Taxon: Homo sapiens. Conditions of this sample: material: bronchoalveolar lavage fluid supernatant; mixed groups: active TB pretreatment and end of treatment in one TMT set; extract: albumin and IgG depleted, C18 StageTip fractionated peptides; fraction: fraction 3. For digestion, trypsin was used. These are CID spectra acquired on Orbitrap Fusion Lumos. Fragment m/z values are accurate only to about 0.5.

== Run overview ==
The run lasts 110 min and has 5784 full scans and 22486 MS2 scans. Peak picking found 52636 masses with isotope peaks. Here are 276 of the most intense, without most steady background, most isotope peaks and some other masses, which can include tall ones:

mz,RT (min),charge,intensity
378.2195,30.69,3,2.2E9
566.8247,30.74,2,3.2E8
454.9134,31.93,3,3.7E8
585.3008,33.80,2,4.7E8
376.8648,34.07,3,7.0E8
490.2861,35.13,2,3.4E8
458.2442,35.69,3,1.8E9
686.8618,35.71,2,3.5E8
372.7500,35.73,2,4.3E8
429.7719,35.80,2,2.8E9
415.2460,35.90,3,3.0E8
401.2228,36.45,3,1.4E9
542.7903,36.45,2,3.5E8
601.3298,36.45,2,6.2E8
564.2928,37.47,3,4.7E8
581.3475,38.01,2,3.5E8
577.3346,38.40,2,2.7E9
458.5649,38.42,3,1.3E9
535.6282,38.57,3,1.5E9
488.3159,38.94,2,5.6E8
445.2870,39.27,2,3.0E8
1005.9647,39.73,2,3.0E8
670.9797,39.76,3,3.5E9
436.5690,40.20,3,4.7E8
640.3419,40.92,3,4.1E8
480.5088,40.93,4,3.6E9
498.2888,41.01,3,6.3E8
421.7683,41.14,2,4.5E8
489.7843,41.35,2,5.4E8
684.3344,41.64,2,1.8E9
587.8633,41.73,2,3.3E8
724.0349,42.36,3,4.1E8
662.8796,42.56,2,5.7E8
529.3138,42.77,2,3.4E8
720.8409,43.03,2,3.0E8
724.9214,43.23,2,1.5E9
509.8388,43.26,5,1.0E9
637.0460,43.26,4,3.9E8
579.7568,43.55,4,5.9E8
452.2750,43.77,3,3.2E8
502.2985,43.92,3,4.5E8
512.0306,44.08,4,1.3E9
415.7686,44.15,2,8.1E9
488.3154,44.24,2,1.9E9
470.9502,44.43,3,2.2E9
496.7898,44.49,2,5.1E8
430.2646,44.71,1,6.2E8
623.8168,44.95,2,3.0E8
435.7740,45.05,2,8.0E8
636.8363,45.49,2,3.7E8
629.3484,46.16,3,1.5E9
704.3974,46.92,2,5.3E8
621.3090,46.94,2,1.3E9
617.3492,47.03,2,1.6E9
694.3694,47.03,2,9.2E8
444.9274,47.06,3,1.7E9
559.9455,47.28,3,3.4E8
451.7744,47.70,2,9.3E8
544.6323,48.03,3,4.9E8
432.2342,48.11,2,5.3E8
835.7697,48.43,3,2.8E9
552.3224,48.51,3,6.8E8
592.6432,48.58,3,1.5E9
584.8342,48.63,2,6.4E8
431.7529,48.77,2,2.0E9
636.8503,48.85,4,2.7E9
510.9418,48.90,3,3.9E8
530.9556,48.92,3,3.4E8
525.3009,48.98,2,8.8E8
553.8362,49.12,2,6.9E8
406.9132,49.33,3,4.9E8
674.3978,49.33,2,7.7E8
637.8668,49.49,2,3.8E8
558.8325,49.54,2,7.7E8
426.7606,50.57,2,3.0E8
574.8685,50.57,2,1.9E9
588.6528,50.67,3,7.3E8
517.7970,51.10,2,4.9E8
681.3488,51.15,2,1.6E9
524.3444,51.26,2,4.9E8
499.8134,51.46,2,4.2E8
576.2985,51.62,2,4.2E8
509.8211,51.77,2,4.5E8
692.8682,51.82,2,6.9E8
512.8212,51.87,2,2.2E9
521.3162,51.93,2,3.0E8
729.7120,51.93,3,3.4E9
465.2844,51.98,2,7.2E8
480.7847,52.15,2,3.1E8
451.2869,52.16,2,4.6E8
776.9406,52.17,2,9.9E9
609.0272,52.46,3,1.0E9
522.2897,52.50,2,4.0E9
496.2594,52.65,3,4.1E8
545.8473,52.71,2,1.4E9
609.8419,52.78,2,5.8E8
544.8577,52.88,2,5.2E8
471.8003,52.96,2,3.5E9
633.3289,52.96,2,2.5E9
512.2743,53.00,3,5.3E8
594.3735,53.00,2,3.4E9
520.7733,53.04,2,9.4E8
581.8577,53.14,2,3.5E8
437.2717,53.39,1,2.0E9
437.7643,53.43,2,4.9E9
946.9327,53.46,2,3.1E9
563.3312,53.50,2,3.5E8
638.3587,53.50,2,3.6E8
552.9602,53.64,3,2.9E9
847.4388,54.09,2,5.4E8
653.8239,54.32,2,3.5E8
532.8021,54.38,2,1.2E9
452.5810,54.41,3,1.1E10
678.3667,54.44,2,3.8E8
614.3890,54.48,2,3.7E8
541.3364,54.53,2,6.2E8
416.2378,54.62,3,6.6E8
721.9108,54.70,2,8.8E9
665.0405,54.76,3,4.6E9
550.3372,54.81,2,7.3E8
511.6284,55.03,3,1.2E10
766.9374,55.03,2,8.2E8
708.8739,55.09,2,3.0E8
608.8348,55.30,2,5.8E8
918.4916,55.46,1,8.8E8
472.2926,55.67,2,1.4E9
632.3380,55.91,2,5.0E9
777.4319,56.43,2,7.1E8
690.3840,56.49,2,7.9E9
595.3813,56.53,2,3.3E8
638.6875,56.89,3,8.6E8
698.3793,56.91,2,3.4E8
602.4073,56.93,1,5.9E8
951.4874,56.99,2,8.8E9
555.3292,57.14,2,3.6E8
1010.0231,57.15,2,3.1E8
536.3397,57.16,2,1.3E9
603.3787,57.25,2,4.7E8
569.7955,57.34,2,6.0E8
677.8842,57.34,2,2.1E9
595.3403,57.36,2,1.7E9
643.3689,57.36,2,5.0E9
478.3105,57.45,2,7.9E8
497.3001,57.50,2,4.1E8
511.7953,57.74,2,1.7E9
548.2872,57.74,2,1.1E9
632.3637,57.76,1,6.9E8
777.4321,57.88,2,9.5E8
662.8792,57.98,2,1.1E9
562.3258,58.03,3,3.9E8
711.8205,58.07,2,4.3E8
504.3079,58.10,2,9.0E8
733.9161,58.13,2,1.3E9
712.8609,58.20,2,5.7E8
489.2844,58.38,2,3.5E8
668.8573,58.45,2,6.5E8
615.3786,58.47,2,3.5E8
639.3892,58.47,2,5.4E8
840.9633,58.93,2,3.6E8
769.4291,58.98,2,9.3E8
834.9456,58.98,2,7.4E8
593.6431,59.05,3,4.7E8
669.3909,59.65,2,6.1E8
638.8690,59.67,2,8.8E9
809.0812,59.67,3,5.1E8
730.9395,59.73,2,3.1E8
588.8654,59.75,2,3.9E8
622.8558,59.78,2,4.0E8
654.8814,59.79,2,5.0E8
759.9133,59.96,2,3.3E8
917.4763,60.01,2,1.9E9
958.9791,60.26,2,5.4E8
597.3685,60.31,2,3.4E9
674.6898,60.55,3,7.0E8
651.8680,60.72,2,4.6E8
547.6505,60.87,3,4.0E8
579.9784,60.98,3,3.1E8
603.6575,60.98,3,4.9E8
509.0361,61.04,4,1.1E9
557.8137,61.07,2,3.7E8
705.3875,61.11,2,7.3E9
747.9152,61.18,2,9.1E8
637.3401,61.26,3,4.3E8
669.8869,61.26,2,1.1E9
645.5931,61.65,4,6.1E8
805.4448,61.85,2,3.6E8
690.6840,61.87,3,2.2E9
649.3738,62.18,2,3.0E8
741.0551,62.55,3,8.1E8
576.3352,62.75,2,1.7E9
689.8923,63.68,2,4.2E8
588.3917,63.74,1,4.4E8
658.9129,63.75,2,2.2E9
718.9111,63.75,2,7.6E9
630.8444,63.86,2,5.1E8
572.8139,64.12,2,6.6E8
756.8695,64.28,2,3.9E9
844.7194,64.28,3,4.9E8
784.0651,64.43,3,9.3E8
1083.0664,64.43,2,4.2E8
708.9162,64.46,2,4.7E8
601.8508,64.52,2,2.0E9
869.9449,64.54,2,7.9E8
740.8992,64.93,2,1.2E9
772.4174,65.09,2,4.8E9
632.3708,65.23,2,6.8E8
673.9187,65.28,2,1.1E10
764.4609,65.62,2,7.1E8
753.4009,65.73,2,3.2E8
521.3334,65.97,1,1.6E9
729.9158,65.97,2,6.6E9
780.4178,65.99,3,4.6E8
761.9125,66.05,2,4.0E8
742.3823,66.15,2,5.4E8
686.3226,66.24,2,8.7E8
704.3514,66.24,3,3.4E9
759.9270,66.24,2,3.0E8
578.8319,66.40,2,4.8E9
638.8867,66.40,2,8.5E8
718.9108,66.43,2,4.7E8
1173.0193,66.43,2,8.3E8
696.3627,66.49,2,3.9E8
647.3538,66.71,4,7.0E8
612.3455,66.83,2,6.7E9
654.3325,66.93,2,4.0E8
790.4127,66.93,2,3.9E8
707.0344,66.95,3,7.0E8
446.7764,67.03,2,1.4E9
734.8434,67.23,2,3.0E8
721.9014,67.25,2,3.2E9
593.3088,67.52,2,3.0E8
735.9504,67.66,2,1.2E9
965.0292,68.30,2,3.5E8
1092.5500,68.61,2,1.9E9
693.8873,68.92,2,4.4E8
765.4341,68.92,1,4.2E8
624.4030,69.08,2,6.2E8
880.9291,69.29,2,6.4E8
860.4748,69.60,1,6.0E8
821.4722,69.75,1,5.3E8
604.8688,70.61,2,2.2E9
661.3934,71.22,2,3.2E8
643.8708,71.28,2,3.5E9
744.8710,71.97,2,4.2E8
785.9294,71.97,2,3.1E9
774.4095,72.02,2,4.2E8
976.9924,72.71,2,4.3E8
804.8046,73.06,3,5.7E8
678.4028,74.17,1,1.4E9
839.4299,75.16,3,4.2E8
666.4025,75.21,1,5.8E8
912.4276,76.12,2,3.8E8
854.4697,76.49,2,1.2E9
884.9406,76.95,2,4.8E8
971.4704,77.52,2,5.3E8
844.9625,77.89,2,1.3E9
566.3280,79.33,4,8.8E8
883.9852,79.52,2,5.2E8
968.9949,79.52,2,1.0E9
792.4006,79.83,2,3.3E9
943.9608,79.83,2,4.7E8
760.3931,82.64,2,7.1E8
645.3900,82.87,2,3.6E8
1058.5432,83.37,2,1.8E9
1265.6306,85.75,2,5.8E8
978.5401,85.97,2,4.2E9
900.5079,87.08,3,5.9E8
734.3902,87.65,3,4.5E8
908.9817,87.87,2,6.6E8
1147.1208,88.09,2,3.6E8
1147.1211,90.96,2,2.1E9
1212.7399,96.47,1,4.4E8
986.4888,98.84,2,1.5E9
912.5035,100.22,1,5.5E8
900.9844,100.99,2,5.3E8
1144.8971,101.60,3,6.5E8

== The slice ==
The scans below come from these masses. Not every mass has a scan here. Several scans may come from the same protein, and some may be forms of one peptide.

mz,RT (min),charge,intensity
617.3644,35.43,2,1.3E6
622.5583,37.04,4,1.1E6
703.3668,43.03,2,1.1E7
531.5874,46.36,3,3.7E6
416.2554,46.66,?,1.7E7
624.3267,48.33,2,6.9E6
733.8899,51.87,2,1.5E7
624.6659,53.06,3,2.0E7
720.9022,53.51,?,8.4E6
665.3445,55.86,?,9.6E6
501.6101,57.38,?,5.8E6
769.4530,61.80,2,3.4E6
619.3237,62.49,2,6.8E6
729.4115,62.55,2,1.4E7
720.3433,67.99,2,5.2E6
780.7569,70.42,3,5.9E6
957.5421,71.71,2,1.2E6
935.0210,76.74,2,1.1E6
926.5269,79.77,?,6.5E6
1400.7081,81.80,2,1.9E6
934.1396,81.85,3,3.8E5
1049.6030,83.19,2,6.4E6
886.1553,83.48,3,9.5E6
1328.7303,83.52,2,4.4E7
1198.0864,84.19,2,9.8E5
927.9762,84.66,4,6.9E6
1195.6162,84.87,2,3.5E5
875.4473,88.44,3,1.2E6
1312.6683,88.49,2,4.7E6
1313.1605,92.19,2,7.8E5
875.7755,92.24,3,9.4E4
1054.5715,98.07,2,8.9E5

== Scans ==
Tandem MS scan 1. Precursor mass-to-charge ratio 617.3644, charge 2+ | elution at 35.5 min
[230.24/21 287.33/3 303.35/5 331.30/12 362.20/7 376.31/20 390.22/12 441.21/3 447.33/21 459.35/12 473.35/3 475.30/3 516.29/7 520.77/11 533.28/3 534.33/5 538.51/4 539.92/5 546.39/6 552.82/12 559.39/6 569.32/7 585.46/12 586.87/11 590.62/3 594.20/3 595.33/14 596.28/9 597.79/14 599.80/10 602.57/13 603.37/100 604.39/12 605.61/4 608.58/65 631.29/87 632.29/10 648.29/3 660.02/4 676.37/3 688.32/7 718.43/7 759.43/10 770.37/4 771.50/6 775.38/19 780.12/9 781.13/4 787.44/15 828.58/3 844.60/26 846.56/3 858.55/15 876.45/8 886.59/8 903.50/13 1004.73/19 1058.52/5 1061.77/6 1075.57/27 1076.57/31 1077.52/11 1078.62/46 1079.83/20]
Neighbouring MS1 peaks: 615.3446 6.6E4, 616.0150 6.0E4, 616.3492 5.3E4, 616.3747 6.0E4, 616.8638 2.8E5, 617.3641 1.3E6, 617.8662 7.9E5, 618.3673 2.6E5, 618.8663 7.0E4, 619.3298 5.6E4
Sequence: (tmt)-TQGDGVAK(tmt)
Confidence in the match: 99%
Ion assignments: 376.31 = y1 | 447.33 = y2 | 546.39 = y3 | 603.37 = y4 | 718.43 = y5 | 775.38 = y6 | 903.50 = y7 | 331.30 = b1 | 459.35 = b2 | 516.29 = b3 | 631.29 = b4 | 688.32 = b5 | 787.44 = b6 | 858.55 = b7 | 886.59 = y7-NH3 | 441.21 = b2-H2O | 770.37 = b6-NH3 | 303.35 = a1 | 759.43 = a6 | 608.58 = parent-H2O²⁺ | 604.39 = y4 isotope | 632.29 = b4 isotope

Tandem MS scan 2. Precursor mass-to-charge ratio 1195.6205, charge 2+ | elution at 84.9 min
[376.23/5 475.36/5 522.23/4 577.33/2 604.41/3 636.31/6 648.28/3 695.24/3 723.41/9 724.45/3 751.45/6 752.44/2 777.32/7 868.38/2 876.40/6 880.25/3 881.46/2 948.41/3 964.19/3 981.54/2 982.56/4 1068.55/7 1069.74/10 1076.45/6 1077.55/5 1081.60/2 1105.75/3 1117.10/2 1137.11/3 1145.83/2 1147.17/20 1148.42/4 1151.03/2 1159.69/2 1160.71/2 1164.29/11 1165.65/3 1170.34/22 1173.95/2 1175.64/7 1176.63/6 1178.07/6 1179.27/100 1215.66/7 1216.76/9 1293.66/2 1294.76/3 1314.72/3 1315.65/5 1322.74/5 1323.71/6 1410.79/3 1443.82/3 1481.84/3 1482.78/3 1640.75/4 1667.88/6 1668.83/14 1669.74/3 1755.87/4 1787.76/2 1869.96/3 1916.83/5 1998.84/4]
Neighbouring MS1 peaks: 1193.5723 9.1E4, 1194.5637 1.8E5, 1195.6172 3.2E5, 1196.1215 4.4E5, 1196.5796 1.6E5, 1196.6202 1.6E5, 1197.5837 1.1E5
Sequence: (tmt)-YENSPQQVFSTEFEVK(tmt)
Confidence in the match: 99%
Ion assignments: 376.23 = y1 | 475.36 = y2 | 604.41 = y3 | 751.45 = y4 | 981.54 = y6 | 1068.55 = y7 | 1215.66 = y8 | 1314.72 = y9 | 1667.88 = y12 | 522.23 = b2 | 636.31 = b3 | 723.41 = b4 | 948.41 = b6 | 1076.45 = b7 | 1175.64 = b8 | 1322.74 = b9 | 1294.76 = a9 | 1482.78 = a11 | 724.45 = b4 isotope | 752.44 = y4 isotope | 1176.63 = b8 isotope

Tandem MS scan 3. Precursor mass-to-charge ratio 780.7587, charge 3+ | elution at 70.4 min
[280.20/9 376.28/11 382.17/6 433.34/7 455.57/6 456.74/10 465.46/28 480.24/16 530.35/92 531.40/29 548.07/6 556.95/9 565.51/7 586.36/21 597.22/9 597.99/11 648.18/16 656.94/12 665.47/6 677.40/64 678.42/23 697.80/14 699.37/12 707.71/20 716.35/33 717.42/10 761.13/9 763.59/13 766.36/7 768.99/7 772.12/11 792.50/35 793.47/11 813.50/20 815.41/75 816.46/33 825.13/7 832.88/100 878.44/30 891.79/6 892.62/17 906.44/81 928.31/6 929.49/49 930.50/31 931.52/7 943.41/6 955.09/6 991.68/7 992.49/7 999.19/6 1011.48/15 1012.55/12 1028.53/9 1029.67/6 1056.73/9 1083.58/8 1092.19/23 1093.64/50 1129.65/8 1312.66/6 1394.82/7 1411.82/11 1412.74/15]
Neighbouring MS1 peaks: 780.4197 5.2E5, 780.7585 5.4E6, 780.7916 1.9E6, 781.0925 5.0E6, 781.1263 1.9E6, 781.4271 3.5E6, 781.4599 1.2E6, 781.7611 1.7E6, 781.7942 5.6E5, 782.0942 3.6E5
Sequence: (tmt)-DAQGDVPVTVTVHDFPGK(tmt)
Confidence in the match: 99%
Ion assignments: 376.28 = y1 | 433.34 = y2 | 530.35 = y3 | 677.40 = y4 | 792.50 = y5 | 929.49 = y6 | 465.46 = y6²⁺ | 1028.53 = y7 | 1129.65 = y8 | 565.51 = y8²⁺ | 665.47 = y10²⁺ | 763.59 = y12²⁺ | 716.35 = b5 | 815.41 = b6 | 1011.48 = b8 | 556.95 = b9²⁺ | 1312.66 = b11 | 832.88 = b14²⁺ | 906.44 = b15²⁺ | 699.37 = b5-NH3 | 1394.82 = b12-NH3 | 1411.82 = b12 or y11-NH3 | 531.40 = y3 isotope | 678.42 = y4 isotope | 717.42 = b5 isotope | 793.47 = y5 isotope | 816.46 = b6 isotope | 930.50 = y6 isotope | 1012.55 = b8 isotope | 1029.67 = y7 isotope

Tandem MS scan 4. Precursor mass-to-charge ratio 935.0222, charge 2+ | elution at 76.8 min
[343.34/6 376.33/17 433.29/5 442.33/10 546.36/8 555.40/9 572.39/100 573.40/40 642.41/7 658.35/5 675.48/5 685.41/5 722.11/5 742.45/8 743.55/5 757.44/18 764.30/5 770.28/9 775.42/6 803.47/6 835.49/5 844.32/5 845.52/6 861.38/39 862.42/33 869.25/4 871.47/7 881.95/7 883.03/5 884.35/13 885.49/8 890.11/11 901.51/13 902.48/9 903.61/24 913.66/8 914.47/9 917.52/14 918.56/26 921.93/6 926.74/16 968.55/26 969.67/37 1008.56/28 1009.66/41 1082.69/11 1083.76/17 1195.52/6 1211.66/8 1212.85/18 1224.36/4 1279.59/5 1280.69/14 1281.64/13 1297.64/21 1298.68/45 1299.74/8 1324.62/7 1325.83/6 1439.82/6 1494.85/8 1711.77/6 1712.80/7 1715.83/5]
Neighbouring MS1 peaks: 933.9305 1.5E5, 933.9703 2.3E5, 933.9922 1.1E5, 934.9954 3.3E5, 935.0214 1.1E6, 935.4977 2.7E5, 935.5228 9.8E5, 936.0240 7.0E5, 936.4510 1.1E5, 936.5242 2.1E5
Sequence: TVMVNIENPEGIPVK(tmt)
Confidence in the match: 99%
Ion assignments: 376.33 = y1 | 572.39 = y3 | 685.41 = y4 | 742.45 = y5 | 871.47 = y6 | 968.55 = y7 | 1082.69 = y8 | 1211.66 = y9 | 658.35 = b6 | 901.51 = b8 | 1297.64 = b12 | 555.40 = y3-NH3 | 1279.59 = b12-H2O | 1280.69 = b12-NH3 | 884.35 = b8-NH3 or y14²⁺ | 573.40 = y3 isotope | 743.55 = y5 isotope | 902.48 = b8 isotope | 1281.64 = b12-NH3 isotope

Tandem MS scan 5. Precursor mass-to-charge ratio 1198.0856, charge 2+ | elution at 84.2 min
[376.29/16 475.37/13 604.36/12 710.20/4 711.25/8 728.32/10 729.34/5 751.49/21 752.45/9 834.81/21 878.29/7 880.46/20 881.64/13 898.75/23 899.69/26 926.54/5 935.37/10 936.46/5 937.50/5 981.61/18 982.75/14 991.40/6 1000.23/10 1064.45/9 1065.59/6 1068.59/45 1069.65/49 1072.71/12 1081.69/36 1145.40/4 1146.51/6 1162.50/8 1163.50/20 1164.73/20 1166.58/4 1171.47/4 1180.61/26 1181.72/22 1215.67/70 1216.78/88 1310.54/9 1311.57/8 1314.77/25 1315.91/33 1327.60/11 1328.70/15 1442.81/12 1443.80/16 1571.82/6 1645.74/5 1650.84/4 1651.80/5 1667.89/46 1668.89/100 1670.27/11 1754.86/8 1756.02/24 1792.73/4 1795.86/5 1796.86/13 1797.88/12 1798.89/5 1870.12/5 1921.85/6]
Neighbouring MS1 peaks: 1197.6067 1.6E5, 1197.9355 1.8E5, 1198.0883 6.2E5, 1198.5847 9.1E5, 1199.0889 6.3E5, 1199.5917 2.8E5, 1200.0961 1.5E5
Against scan 2, this peptide measures about 4.93 Da heavier. Shared peaks include that scan's y2, y3, y4, y6, y7, y8, y9 and y12. Shifted by that mass: scan 2's b4 to 728.32 (b6 here), b8 to 1180.61 (b10 here), b9 to 1327.60 (b11 here).
Sequence: AYYENSPQQVFSTEFEVK(tmt)
Confidence in the match: 99%
Ion assignments: 376.29 = y1 | 475.37 = y2 | 604.36 = y3 | 751.49 = y4 | 880.46 = y5 | 981.61 = y6 | 1068.59 = y7 | 1215.67 = y8 | 1314.77 = y9 | 1442.81 = y10 | 1667.89 = y12 | 834.81 = y12²⁺ | 1754.86 = y13 | 728.32 = b6 | 1180.61 = b10 | 1327.60 = b11 | 1650.84 = y12-NH3 | 710.20 = b6-H2O | 711.25 = b6-NH3 | 935.37 = b8-H2O | 1064.45 = b9-NH3 | 1162.50 = b10-H2O | 1163.50 = b10-NH3 | 1310.54 = b11-NH3 | 729.34 = b6 isotope | 752.45 = y4 isotope | 881.64 = y5 isotope | 982.75 = y6 isotope | 1065.59 = b9-NH3 isotope | 1181.72 = b10 isotope | 1311.57 = b11-NH3 isotope | 1651.80 = y12-NH3 isotope

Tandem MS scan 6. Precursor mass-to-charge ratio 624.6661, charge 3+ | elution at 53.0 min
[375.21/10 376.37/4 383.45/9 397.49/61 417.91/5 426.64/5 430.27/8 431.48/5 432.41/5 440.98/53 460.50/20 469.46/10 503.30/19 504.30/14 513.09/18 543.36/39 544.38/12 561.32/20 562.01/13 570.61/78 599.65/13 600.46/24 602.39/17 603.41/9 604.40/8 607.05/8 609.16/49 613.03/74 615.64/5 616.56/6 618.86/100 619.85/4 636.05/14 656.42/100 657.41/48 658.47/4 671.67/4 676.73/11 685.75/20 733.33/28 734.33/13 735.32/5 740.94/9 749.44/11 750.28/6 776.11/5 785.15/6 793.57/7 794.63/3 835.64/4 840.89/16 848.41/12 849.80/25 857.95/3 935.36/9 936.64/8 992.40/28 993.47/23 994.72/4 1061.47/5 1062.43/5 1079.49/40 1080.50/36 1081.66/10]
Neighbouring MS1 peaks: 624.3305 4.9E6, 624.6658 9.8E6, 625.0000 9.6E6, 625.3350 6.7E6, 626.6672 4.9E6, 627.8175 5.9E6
Sequence: (tmt)-TVILHSGSDMVQAER
Confidence in the match: 99%
Ion assignments: 375.21 = y3 | 503.30 = y4 | 602.39 = y5 | 733.33 = y6 | 848.41 = y7 | 935.36 = y8 | 992.40 = y9 | 1079.49 = y10 | 609.16 = y11²⁺ | 430.27 = b2 | 543.36 = b3 | 656.42 = b4 | 793.57 = b5 | 397.49 = b5²⁺ | 440.98 = b6²⁺ | 469.46 = b7²⁺ | 513.09 = b8²⁺ | 570.61 = b9²⁺ | 636.05 = b10²⁺ | 749.44 = b12²⁺ | 785.15 = b13²⁺ | 1061.47 = y10-H2O | 1062.43 = y10-NH3 | 460.50 = b7-H2O²⁺ | 561.32 = b9-H2O²⁺ | 618.86 = parent-H2O³⁺ | 544.38 = b3 isotope | 657.41 = b4 isotope | 734.33 = y6 isotope | 794.63 = b5 isotope

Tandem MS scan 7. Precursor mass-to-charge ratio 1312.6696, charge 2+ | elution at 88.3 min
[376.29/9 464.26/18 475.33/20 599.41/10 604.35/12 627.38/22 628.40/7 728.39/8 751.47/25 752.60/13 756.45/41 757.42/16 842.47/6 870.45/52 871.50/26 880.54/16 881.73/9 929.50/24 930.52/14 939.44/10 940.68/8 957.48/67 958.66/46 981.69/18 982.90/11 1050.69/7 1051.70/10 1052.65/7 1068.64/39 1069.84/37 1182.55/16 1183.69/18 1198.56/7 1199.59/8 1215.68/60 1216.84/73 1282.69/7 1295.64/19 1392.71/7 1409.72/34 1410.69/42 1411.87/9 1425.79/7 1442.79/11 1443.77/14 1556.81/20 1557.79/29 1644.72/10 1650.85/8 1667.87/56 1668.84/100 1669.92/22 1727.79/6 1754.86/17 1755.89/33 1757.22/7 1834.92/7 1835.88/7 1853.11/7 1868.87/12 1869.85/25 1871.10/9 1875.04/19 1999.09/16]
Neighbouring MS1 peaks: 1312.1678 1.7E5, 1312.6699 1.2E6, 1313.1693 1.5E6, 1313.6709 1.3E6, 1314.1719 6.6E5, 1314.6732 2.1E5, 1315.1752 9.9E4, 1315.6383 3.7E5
Relative to scan 5, this peptide measures about 229.17 Da heavier. The peaks in common include scan 5's y4, y5, y6, y7, y8, y10, y12 and y13. Moved by the same mass: that scan's b6 to 957.48, b10 to 1409.72, b11 to 1556.81.
Sequence: (tmt)-AYYENSPQQVFSTEFEVK(tmt)
Confidence in the match: 99%
Ion assignments: 376.29 = y1 | 475.33 = y2 | 604.35 = y3 | 751.47 = y4 | 880.54 = y5 | 981.69 = y6 | 1068.64 = y7 | 1215.68 = y8 | 1442.79 = y10 | 1667.87 = y12 | 1754.86 = y13 | 1868.87 = y14 | 464.26 = b2 | 627.38 = b3 | 756.45 = b4 | 870.45 = b5 | 957.48 = b6 | 1182.55 = b8 | 1409.72 = b10 | 1556.81 = b11 | 1050.69 = y7-H2O | 1198.56 = y8-NH3 | 1425.79 = y10-NH3 | 1650.85 = y12-NH3 | 939.44 = b6-H2O | 1392.71 = b10-NH3 | 1727.79 = b13-NH3 | 599.41 = a3 | 728.39 = a4 | 842.47 = a5 | 929.50 = a6 | 1282.69 = a9 | 628.40 = b3 isotope | 752.60 = y4 isotope | 757.42 = b4 isotope | 871.50 = b5 isotope | 881.73 = y5 isotope | 958.66 = b6 isotope

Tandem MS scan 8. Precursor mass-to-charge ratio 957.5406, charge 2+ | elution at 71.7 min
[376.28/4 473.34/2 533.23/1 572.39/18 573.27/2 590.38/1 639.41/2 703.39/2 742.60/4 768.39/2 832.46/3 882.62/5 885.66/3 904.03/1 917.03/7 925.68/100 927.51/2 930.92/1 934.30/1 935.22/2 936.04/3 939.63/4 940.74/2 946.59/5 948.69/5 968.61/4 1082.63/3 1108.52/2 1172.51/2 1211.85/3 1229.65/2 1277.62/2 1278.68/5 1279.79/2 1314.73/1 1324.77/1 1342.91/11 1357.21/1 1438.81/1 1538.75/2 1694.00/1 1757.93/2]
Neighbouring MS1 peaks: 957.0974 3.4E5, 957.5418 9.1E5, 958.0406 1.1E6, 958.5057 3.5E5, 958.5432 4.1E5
Relative to scan 4, this peptide measures about 45.04 Da heavier. Shared peaks include that scan's y1, y5, y7 and y8. Moved by the same mass: that scan's b8 to 946.59 (b6 here), b12 to 1342.91 (b10 here).
Sequence: (tmt)-M(ox)VNIENPEGIPVK(tmt)
Confidence in the match: 99%
Ion assignments: 376.28 = y1 | 742.60 = y5 | 968.61 = y7 | 1082.63 = y8 | 832.46 = b5 | 946.59 = b6 | 1229.65 = b9 | 1342.91 = b10 | 1538.75 = b12 | 572.39 = y3 or b3-H2O | 948.69 = parent-H2O²⁺

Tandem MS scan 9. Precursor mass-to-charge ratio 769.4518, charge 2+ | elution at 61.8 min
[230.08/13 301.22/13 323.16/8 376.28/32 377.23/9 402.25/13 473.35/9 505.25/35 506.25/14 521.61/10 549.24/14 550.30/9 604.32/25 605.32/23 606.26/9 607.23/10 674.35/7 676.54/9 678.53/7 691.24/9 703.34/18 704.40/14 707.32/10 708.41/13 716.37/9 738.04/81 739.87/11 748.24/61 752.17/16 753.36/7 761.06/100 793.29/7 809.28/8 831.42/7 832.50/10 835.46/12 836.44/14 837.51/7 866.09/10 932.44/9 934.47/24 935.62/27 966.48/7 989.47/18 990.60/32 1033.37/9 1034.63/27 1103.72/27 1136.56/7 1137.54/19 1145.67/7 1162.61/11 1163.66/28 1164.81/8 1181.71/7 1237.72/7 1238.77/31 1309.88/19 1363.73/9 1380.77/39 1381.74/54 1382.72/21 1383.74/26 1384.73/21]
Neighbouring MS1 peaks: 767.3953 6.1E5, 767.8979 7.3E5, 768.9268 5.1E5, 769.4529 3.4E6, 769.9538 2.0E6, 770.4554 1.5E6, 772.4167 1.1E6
Sequence: (tmt)-ATFGTQVVEK(tmt)
Confidence in the match: 99%
Ion assignments: 376.28 = y1 | 505.25 = y2 | 604.32 = y3 | 703.34 = y4 | 831.42 = y5 | 932.44 = y6 | 989.47 = y7 | 1136.56 = y8 | 1237.72 = y9 | 301.22 = b1 | 402.25 = b2 | 549.24 = b3 | 606.26 = b4 | 707.32 = b5 | 835.46 = b6 | 934.47 = b7 | 1162.61 = b9 | 1145.67 = b9-NH3 | 377.23 = y1 isotope | 506.25 = y2 isotope

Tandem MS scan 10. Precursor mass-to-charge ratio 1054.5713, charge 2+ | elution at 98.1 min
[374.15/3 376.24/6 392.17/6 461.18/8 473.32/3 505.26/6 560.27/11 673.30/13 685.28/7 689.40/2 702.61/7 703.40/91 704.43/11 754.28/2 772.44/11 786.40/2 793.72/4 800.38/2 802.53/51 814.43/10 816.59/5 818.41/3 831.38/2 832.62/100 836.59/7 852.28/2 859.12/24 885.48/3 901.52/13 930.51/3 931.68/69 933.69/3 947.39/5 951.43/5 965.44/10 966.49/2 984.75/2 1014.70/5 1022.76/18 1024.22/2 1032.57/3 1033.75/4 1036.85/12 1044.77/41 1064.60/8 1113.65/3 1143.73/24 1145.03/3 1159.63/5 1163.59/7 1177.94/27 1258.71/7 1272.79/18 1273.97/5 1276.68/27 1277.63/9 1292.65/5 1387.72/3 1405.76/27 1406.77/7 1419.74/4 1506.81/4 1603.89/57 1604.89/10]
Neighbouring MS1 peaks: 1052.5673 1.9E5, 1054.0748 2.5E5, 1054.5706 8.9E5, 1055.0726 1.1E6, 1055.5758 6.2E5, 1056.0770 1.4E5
Sequence: EYVLPSFEVIVEPTEK(tmt)
Confidence in the match: 99%
Ion assignments: 376.24 = y1 | 703.40 = y4 | 832.62 = y5 | 931.68 = y6 | 1044.77 = y7 | 1143.73 = y8 | 1272.79 = y9 | 1419.74 = y10 | 1506.81 = y11 | 1603.89 = y12 | 802.53 = y12²⁺ | 859.12 = y13²⁺ | 392.17 = b3 | 689.40 = b6 | 836.59 = b7 | 965.44 = b8 | 1064.60 = b9 | 1177.94 = b10 | 1276.68 = b11 | 1405.76 = b12 | 814.43 = y5-H2O | 374.15 = b3-H2O | 818.41 = b7-H2O | 947.39 = b8-H2O | 1159.63 = b10-H2O | 1258.71 = b11-H2O | 1387.72 = b12-H2O | 704.43 = y4 isotope | 966.49 = b8 isotope | 1273.97 = y9 isotope | 1277.63 = b11 isotope | 1406.77 = b12 isotope | 1604.89 = y12 isotope

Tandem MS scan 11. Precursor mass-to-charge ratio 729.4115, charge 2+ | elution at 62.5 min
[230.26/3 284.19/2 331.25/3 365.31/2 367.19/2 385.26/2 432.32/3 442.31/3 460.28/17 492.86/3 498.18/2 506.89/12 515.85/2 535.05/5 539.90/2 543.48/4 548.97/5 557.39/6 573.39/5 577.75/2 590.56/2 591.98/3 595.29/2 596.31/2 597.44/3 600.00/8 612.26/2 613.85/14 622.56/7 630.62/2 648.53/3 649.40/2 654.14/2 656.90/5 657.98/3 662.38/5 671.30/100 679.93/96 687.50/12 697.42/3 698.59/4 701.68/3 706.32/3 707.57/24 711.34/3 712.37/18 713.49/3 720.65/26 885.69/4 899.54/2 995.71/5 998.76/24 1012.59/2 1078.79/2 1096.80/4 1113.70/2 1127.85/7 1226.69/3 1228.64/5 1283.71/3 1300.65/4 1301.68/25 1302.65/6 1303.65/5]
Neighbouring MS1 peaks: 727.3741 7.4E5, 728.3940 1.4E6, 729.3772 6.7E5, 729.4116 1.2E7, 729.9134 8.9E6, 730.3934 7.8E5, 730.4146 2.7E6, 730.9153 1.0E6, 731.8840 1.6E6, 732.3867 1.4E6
Sequence: (tmt)-TELRPGETLNV
Confidence in the match: 99%
Ion assignments: 885.69 = y8 | 998.76 = y9 | 1127.85 = y10 | 331.25 = b1 | 460.28 = b2 | 573.39 = b3 | 1012.59 = b7 | 506.89 = b7²⁺ | 1113.70 = b8 | 1226.69 = b9 | 613.85 = b9²⁺ | 671.30 = b10²⁺ | 442.31 = b2-H2O | 995.71 = b7-NH3 | 1096.80 = b8-NH3 | 432.32 = a2 | 701.68 = a4 | 712.37 = y7-NH3 or b4-NH3 | 720.65 = parent-H2O²⁺

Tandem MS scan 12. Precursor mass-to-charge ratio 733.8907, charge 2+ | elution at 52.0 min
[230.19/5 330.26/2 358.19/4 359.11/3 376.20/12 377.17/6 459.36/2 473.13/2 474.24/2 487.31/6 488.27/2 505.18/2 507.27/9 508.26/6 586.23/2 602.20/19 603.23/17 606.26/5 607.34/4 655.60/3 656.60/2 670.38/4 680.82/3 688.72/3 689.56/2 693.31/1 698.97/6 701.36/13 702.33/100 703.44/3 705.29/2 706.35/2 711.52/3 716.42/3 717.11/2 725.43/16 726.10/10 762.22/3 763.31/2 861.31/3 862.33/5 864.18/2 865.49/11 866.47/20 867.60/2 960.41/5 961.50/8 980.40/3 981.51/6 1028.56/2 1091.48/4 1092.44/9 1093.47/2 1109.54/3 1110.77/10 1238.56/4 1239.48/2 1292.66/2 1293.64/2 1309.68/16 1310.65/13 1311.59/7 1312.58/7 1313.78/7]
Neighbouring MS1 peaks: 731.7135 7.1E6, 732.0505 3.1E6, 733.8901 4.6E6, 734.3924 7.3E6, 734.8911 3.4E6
Sequence: (tmt)-QEDC(cam)VVMK(tmt)
Confidence in the match: 99%
Ion assignments: 376.20 = y1 | 507.27 = y2 | 606.26 = y3 | 865.49 = y5 | 980.40 = y6 | 1109.54 = y7 | 487.31 = b2 | 602.20 = b3 | 762.22 = b4 | 861.31 = b5 | 960.41 = b6 | 1092.44 = y7-NH3 | 330.26 = a1 | 459.36 = a2 | 488.27 = b2 isotope | 763.31 = b4 isotope | 1093.47 = y7-NH3 isotope

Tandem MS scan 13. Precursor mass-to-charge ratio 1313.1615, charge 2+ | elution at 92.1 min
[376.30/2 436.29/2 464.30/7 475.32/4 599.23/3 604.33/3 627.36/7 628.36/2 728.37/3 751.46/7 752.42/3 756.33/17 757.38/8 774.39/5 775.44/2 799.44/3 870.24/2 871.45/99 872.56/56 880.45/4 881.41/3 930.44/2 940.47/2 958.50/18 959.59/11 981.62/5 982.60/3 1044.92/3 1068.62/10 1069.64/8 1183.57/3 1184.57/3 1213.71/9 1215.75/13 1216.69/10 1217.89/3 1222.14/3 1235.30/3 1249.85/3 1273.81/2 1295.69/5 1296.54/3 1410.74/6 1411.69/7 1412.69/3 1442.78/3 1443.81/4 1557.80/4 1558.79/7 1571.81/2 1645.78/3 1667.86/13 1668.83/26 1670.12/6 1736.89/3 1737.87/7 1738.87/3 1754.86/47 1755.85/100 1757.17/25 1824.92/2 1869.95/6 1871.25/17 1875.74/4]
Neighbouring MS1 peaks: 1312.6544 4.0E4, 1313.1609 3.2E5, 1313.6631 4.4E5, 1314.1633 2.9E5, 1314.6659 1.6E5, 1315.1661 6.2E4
Against scan 7, this peptide measures about 0.98 Da heavier. The peaks in common include scan 7's y4, y5, y6, y7, y8, y10, y12 and y13.
Sequence: (tmt)-AYYEN(deam)SPQQVFSTEFEVK(tmt)
Confidence in the match: 98%
Ion assignments: 376.30 = y1 | 475.32 = y2 | 604.33 = y3 | 751.46 = y4 | 880.45 = y5 | 981.62 = y6 | 1068.62 = y7 | 1215.75 = y8 | 1442.78 = y10 | 1667.86 = y12 | 1754.86 = y13 | 1869.95 = y14 | 464.30 = b2 | 627.36 = b3 | 756.33 = b4 | 871.45 = b5 | 958.50 = b6 | 1183.57 = b8 | 1410.74 = b10 | 1557.80 = b11 | 1736.89 = y13-H2O | 1737.87 = y13-NH3 | 940.47 = b6-H2O | 436.29 = a2 | 728.37 = a4 | 930.44 = a6 | 628.36 = b3 isotope | 752.42 = y4 isotope | 757.38 = b4 isotope | 872.56 = b5 isotope | 959.59 = b6 isotope | 982.60 = y6 isotope | 1184.57 = b8 isotope | 1216.69 = y8 isotope | 1411.69 = b10 isotope | 1738.87 = y13-NH3 isotope

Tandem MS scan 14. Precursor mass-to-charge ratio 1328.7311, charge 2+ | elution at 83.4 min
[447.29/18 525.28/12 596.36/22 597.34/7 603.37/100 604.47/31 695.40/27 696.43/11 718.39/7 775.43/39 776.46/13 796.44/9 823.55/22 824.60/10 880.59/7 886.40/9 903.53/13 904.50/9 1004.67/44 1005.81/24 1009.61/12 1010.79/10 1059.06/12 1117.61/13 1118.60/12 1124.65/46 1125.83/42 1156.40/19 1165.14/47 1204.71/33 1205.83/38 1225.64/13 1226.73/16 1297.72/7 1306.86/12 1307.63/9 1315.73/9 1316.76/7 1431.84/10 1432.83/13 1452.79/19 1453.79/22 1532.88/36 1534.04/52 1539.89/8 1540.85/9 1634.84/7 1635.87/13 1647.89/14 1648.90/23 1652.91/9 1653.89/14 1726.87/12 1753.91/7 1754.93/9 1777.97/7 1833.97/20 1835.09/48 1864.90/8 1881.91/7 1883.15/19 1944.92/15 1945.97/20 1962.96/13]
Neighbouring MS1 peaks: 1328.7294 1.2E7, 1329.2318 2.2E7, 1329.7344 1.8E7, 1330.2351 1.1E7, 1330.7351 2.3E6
Relative to scan 1, this peptide measures about 1422.73 Da heavier. Shared peaks include scan 1's y2, y4, y5, y6 and y7. Shifted by that mass: that scan's b1 to 1753.91 (b15 here), b2 to 1881.91 (b16 here).
Sequence: (tmt)-VPVAVQGEDTVQSLTQGDGVAK(tmt)
Confidence in the match: 99%
Ion assignments: 447.29 = y2 | 603.37 = y4 | 718.39 = y5 | 775.43 = y6 | 903.53 = y7 | 1004.67 = y8 | 1117.61 = y9 | 1204.71 = y10 | 1431.84 = y12 | 1532.88 = y13 | 1647.89 = y14 | 1833.97 = y16 | 525.28 = b3 | 596.36 = b4 | 695.40 = b5 | 823.55 = b6 | 880.59 = b7 | 1009.61 = b8 | 1124.65 = b9 | 1225.64 = b10 | 1452.79 = b12 | 1539.89 = b13 | 1652.91 = b14 | 1753.91 = b15 | 1881.91 = b16 | 1315.73 = y11-NH3 | 1944.92 = y17-NH3 | 1634.84 = b14-H2O | 1635.87 = b14-NH3 | 1864.90 = b16-NH3 | 597.34 = b4 isotope | 604.47 = y4 isotope | 696.43 = b5 isotope | 776.46 = y6 isotope | 904.50 = y7 isotope | 1005.81 = y8 isotope | 1010.79 = b8 isotope | 1316.76 = y11-NH3 isotope | 1540.85 = b13 isotope | 1945.97 = y17-NH3 isotope

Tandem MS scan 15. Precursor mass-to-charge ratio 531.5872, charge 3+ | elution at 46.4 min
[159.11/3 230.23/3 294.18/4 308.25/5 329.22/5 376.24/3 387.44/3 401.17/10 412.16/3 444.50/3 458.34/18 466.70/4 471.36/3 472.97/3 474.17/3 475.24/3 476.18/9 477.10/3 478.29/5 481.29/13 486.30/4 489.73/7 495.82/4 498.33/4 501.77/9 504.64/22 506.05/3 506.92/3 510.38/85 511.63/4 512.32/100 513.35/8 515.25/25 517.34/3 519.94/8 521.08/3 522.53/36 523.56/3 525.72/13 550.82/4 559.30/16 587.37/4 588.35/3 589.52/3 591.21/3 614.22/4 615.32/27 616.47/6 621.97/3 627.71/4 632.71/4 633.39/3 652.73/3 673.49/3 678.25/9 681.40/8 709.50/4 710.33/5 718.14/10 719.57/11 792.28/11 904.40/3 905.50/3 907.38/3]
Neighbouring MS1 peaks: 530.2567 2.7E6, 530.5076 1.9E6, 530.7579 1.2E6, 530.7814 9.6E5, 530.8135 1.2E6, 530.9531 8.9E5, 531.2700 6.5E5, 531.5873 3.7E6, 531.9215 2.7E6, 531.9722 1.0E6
Sequence: (tmt)-FTHWNSDM(ox)PGR
Confidence in the match: 99%
Ion assignments: 329.22 = y3 | 476.18 = y4 | 591.21 = y5 | 678.25 = y6 | 792.28 = y7 | 489.73 = y8²⁺ | 478.29 = b2 | 615.32 = b3 | 401.17 = b4²⁺ | 458.34 = b5²⁺ | 501.77 = b6²⁺ | 559.30 = b7²⁺ | 632.71 = b8²⁺ | 681.40 = b9²⁺ | 587.37 = a3 | 525.72 = parent-H2O³⁺ | 159.11 = imm(W) | 477.10 = y4 isotope | 616.47 = b3 isotope

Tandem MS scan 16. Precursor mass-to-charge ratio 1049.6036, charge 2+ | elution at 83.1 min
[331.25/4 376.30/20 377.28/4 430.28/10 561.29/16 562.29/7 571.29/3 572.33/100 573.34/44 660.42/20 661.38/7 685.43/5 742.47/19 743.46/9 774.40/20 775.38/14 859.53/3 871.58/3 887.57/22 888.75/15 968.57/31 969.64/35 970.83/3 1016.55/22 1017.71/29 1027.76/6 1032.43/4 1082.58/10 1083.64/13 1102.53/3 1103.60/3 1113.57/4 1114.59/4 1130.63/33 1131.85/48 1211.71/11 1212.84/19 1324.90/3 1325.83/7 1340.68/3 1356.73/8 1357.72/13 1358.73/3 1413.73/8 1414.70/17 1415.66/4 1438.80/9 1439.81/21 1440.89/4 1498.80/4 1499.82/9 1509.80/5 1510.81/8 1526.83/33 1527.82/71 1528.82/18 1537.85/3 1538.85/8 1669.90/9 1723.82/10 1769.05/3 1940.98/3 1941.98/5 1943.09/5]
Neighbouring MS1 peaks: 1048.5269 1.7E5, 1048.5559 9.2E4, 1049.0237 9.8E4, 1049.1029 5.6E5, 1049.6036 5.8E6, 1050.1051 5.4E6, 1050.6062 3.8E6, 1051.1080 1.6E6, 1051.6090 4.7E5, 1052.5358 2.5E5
Relative to scan 4, this peptide measures about 229.16 Da heavier. Recurring here: that scan's y1, y3, y4, y5, y6, y7, y8 and y9. Shifted by that mass: that scan's b6 to 887.57, b8 to 1130.63, b12 to 1526.83.
Sequence: (tmt)-TVMVNIENPEGIPVK(tmt)
Confidence in the match: 99%
Ion assignments: 376.30 = y1 | 572.33 = y3 | 685.43 = y4 | 742.47 = y5 | 871.58 = y6 | 968.57 = y7 | 1082.58 = y8 | 1211.71 = y9 | 1324.90 = y10 | 1438.80 = y11 | 1537.85 = y12 | 331.25 = b1 | 430.28 = b2 | 561.29 = b3 | 660.42 = b4 | 774.40 = b5 | 887.57 = b6 | 1016.55 = b7 | 1130.63 = b8 | 1356.73 = b10 | 1413.73 = b11 | 1526.83 = b12 | 1113.57 = b8-NH3 | 1509.80 = b12-NH3 | 859.53 = a6 | 1102.53 = a8 | 1498.80 = a12 | 377.28 = y1 isotope | 562.29 = b3 isotope | 573.34 = y3 isotope | 661.38 = b4 isotope | 743.46 = y5 isotope | 888.75 = b6 isotope

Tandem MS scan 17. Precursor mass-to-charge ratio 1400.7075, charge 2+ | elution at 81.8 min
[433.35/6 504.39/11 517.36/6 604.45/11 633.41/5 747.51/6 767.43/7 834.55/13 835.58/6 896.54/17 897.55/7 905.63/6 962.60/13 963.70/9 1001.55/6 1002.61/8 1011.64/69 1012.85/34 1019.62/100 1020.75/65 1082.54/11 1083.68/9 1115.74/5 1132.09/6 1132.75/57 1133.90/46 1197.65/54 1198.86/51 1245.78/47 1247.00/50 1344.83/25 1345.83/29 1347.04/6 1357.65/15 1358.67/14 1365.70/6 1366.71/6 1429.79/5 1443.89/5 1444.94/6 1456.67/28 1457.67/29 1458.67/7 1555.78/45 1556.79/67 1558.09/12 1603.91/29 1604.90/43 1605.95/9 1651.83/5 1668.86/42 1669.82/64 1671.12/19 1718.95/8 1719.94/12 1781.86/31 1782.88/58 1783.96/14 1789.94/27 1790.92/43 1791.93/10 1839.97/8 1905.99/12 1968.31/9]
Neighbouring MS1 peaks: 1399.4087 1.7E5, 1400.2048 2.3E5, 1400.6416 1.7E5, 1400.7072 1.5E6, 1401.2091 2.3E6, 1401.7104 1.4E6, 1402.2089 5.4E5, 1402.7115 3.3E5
Sequence: (tmt)-SSLSYEDADC(cam)VVIIGGASNEAGK(tmt)
Confidence in the match: 99%
Ion assignments: 433.35 = y2 | 504.39 = y3 | 633.41 = y4 | 747.51 = y5 | 834.55 = y6 | 905.63 = y7 | 962.60 = y8 | 1019.62 = y9 | 1132.75 = y10 | 1245.78 = y11 | 1344.83 = y12 | 1443.89 = y13 | 1603.91 = y14 | 1718.95 = y15 | 1789.94 = y16 | 517.36 = b3 | 604.45 = b4 | 767.43 = b5 | 896.54 = b6 | 1011.64 = b7 | 1082.54 = b8 | 1197.65 = b9 | 1357.65 = b10 | 1456.67 = b11 | 1555.78 = b12 | 1668.86 = b13 | 1781.86 = b14 | 1001.55 = y9-H2O | 1002.61 = y9-NH3 | 1115.74 = y10-NH3 | 1651.83 = b13-NH3 | 835.58 = y6 isotope | 897.55 = b6 isotope | 963.70 = y8 isotope | 1020.75 = y9 isotope | 1083.68 = b8 isotope | 1133.90 = y10 isotope | 1358.67 = b10 isotope | 1457.67 = b11 isotope

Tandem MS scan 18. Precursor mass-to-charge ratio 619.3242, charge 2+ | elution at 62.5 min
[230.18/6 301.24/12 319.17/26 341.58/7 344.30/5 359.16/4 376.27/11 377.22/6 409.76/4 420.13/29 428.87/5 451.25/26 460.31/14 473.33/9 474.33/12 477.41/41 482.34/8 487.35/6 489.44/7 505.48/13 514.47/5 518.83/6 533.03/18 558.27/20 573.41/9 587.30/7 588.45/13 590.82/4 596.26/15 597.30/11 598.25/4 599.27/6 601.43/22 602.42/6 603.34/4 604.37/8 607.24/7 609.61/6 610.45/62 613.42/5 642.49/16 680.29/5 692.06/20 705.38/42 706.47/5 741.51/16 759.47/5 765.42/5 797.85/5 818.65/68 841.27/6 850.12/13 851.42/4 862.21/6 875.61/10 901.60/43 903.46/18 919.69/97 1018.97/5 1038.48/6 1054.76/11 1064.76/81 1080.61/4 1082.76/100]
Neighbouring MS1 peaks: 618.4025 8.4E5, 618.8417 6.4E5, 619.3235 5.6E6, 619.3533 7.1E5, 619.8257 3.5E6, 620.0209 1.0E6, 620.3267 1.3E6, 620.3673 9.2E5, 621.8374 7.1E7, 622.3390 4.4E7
Sequence: (tmt)-EQAFLTYH
Confidence in the match: 99%
Ion assignments: 319.17 = y2 | 420.13 = y3 | 680.29 = y5 | 376.27 = y6²⁺ | 359.16 = b1 | 487.35 = b2 | 558.27 = b3 | 705.38 = b4 | 818.65 = b5 | 919.69 = b6 | 1082.76 = b7 | 301.24 = y2-H2O | 901.60 = b6-H2O | 610.45 = parent-H2O²⁺ | 706.47 = b4 isotope

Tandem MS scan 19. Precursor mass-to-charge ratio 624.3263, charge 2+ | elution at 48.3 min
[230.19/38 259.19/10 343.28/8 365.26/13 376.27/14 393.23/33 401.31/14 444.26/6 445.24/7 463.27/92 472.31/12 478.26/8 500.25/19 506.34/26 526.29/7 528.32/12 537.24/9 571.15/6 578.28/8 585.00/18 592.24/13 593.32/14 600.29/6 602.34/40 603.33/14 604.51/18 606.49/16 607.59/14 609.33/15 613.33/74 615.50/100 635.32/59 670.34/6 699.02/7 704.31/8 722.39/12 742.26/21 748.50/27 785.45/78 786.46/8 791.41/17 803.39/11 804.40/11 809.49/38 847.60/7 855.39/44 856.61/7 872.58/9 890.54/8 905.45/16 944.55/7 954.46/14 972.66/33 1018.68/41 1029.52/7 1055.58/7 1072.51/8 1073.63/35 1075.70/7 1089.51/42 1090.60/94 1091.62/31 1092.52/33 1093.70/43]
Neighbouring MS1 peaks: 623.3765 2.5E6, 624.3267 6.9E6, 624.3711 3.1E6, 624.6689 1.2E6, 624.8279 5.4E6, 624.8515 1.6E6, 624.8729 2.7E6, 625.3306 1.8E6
Sequence: (tmt)-YIESSYTR
Confidence in the match: 99%
Ion assignments: 526.29 = y4 | 613.33 = y5 | 742.26 = y6 | 855.39 = y7 | 393.23 = b1 | 506.34 = b2 | 635.32 = b3 | 722.39 = b4 | 809.49 = b5 | 972.66 = b6 | 1073.63 = b7 | 259.19 = y2-NH3 | 704.31 = b4-H2O | 791.41 = b5-H2O | 954.46 = b6-H2O | 1055.58 = b7-H2O | 365.26 = a1 | 478.26 = a2 | 944.55 = a6 | 615.50 = parent-H2O²⁺

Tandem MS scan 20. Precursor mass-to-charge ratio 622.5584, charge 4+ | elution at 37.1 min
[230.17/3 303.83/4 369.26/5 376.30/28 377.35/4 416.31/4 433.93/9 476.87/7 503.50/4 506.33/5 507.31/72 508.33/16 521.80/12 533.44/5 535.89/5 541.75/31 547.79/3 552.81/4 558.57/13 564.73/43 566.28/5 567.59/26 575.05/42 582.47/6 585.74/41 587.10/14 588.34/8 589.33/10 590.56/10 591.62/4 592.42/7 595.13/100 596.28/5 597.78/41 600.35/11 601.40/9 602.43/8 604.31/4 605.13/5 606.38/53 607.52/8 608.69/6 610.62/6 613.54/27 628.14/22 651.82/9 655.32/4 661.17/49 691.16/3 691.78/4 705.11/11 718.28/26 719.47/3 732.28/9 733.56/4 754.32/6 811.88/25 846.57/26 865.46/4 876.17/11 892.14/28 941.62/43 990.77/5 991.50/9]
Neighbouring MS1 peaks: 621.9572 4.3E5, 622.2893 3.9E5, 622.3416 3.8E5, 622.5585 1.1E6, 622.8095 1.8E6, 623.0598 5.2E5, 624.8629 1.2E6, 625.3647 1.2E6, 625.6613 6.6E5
Relative to scan 12, this peptide measures about 1020.44 Da heavier. Shared peaks include scan 12's y1, y2, y3 and y5.
Sequence: (tmt)-GEPSHENNRQEDC(cam)VVMK(tmt)
Confidence in the match: 99%
Ion assignments: 376.30 = y1 | 507.31 = y2 | 606.38 = y3 | 303.83 = y3²⁺ | 865.46 = y5 | 876.17 = y12²⁺ | 416.31 = b2 | 600.35 = b4 | 369.26 = b5²⁺ | 433.93 = b6²⁺ | 547.79 = b8²⁺ | 892.14 = b13²⁺ | 595.13 = b13³⁺ | 941.62 = b14²⁺ | 628.14 = b14³⁺ | 661.17 = b15³⁺ | 589.33 = y3-NH3 | 541.75 = b12³⁺ or y11³⁺ | 811.88 = b12²⁺ or y11²⁺ | 377.35 = y1 isotope | 508.33 = y2 isotope | 607.52 = y3 isotope

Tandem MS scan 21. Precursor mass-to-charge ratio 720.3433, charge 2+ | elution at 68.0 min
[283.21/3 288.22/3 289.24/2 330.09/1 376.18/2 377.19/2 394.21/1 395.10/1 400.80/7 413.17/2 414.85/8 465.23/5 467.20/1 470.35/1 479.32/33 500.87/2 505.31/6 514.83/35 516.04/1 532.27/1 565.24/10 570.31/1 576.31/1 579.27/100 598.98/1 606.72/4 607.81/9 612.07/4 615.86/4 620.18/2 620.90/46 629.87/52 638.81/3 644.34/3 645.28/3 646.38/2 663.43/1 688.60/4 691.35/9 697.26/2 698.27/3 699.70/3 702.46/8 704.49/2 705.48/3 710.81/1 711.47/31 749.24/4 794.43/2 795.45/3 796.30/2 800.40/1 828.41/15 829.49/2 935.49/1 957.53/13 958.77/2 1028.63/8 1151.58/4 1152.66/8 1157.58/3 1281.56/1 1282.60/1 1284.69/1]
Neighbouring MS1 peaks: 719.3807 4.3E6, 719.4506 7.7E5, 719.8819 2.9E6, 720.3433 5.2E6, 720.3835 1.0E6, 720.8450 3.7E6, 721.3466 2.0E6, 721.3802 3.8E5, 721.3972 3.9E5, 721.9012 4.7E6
Sequence: (tmt)-FQWHEAETY
Confidence in the match: 99%
Ion assignments: 283.21 = y2 | 749.24 = y6 | 505.31 = b2 | 691.35 = b3 | 828.41 = b4 | 957.53 = b5 | 479.32 = b5²⁺ | 1028.63 = b6 | 514.83 = b6²⁺ | 1157.58 = b7 | 579.27 = b7²⁺ | 629.87 = b8²⁺ | 465.23 = y4-H2O | 620.90 = b8-H2O²⁺ | 711.47 = parent-H2O²⁺ | 829.49 = b4 isotope

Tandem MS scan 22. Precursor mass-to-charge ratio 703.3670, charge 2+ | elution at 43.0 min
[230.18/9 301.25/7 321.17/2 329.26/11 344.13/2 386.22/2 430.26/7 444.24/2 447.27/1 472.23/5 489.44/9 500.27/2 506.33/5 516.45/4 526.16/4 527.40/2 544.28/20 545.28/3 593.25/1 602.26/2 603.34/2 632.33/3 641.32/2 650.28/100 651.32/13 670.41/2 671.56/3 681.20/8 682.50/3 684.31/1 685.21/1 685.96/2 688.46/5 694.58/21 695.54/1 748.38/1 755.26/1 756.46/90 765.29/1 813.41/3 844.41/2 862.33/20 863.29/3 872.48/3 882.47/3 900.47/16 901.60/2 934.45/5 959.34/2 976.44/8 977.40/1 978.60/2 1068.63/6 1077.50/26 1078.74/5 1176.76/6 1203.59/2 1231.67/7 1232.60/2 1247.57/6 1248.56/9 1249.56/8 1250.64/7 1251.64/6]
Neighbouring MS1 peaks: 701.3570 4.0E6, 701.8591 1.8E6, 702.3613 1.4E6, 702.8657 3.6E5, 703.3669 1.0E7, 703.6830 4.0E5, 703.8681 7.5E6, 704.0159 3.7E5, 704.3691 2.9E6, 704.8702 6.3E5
Sequence: (tmt)-VTNPDGSPAYR
Confidence in the match: 99%
Ion assignments: 506.33 = y4 | 650.28 = y6 | 862.33 = y8 | 976.44 = y9 | 1077.50 = y10 | 329.26 = b1 | 430.26 = b2 | 544.28 = b3 | 641.32 = b4 | 756.46 = b5 | 813.41 = b6 | 900.47 = b7 | 1068.63 = b9 | 1231.67 = b10 | 321.17 = y2-NH3 | 632.33 = y6-H2O | 844.41 = y8-H2O | 959.34 = y9-NH3 | 882.47 = b7-H2O | 301.25 = a1 | 516.45 = a3 | 872.48 = a7 | 694.58 = parent-H2O²⁺ | 545.28 = b3 isotope | 651.32 = y6 isotope | 863.29 = y8 isotope | 901.60 = b7 isotope | 977.40 = y9 isotope | 1232.60 = b10 isotope

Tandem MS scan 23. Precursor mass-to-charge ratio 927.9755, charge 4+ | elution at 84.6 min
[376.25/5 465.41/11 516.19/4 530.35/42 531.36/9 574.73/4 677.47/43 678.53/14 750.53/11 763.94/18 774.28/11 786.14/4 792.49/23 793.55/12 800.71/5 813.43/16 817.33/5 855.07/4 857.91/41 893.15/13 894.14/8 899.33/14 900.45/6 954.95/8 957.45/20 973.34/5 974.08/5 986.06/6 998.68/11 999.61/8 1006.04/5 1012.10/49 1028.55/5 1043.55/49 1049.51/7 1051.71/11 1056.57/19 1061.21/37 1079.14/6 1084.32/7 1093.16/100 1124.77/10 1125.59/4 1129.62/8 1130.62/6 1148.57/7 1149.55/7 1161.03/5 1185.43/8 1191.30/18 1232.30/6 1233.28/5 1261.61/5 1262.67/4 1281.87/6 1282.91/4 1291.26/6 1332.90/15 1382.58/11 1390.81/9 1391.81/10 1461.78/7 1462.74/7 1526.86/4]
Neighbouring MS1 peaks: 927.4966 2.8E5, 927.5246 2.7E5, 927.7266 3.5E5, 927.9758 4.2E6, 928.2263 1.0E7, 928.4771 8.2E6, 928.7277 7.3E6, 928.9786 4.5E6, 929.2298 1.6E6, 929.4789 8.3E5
Compared with scan 3, this peptide measures about 1368.62 Da heavier. Shared peaks include scan 3's y1, y3, y4, y5, y6²⁺, y7 and y8.
Sequence: (tmt)-LESEETMVLEAHDAQGDVPVTVTVHDFPGK(tmt)
Confidence in the match: 99%
Ion assignments: 376.25 = y1 | 530.35 = y3 | 677.47 = y4 | 792.49 = y5 | 465.41 = y6²⁺ | 1028.55 = y7 | 1129.62 = y8 | 813.43 = y13²⁺ | 899.33 = y15²⁺ | 998.68 = y17²⁺ | 1124.77 = y19²⁺ | 750.53 = y19³⁺ | 817.33 = b5 | 1049.51 = b7 | 1148.57 = b8 | 1261.61 = b9 | 1461.78 = b11 | 857.91 = b13²⁺ | 893.15 = b14²⁺ | 957.45 = b15²⁺ | 1232.30 = b21-H2O²⁺ | 1390.81 = b10 or b24²⁺ | 678.53 = y4 isotope | 793.55 = y5 isotope | 1149.55 = b8 isotope | 1262.67 = b9 isotope | 1462.74 = b11 isotope

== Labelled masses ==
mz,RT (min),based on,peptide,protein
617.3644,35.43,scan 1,(tmt)-TQGDGVAK(tmt),C3
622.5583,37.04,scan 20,(tmt)-GEPSHENNRQEDC(cam)VVMK(tmt),MRC1
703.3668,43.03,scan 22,(tmt)-VTNPDGSPAYR,C3
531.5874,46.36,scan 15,(tmt)-FTHWNSDM(ox)PGR,MRC1
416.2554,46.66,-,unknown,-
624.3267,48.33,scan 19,(tmt)-YIESSYTR,MRC1
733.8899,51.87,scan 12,(tmt)-QEDC(cam)VVMK(tmt),MRC1
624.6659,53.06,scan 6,(tmt)-TVILHSGSDMVQAER,C3
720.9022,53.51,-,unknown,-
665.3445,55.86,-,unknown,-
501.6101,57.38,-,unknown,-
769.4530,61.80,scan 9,(tmt)-ATFGTQVVEK(tmt),C3
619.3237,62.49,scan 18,(tmt)-EQAFLTYH,MRC1
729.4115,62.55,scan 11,(tmt)-TELRPGETLNV,C3
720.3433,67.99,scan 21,(tmt)-FQWHEAETY,MRC1
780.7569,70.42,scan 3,(tmt)-DAQGDVPVTVTVHDFPGK(tmt),C3
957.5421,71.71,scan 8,(tmt)-M(ox)VNIENPEGIPVK(tmt),C3
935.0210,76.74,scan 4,TVMVNIENPEGIPVK(tmt),C3
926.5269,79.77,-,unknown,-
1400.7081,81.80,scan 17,(tmt)-SSLSYEDADC(cam)VVIIGGASNEAGK(tmt),MRC1
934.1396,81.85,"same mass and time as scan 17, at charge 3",(tmt)-SSLSYEDADC(cam)VVIIGGASNEAGK(tmt),MRC1
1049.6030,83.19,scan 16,(tmt)-TVMVNIENPEGIPVK(tmt),C3
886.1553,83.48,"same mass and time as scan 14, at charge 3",(tmt)-VPVAVQGEDTVQSLTQGDGVAK(tmt),C3
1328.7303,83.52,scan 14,(tmt)-VPVAVQGEDTVQSLTQGDGVAK(tmt),C3
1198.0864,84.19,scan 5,AYYENSPQQVFSTEFEVK(tmt),C3
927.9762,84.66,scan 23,(tmt)-LESEETMVLEAHDAQGDVPVTVTVHDFPGK(tmt),C3
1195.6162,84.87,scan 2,(tmt)-YENSPQQVFSTEFEVK(tmt),C3
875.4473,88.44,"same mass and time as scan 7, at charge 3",(tmt)-AYYENSPQQVFSTEFEVK(tmt),C3
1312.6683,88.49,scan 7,(tmt)-AYYENSPQQVFSTEFEVK(tmt),C3
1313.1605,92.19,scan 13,(tmt)-AYYEN(deam)SPQQVFSTEFEVK(tmt),C3
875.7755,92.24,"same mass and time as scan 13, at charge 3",(tmt)-AYYEN(deam)SPQQVFSTEFEVK(tmt),C3
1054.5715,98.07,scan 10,EYVLPSFEVIVEPTEK(tmt),C3

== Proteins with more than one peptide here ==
- Scans 1, 2, 3, 4, 5, 6, 7, 8, 9, 10, 11, 13, 14, 16, 22 and 23: 13 peptides of Complement C3 (C3, P01024). These scans cover residues 36-65, 110-119, 162-176, 208-241, 329-343, 376-408 and 463-473 of its 1663 residues.
- Scans 12, 15, 17, 18, 19, 20 and 21: 7 peptides of Macrophage mannose receptor 1 (MRC1, P22897). These scans cover residues 451-467, 586-596, 992-999, 1043-1065, 1114-1122 and 1247-1254 of its 1456 residues.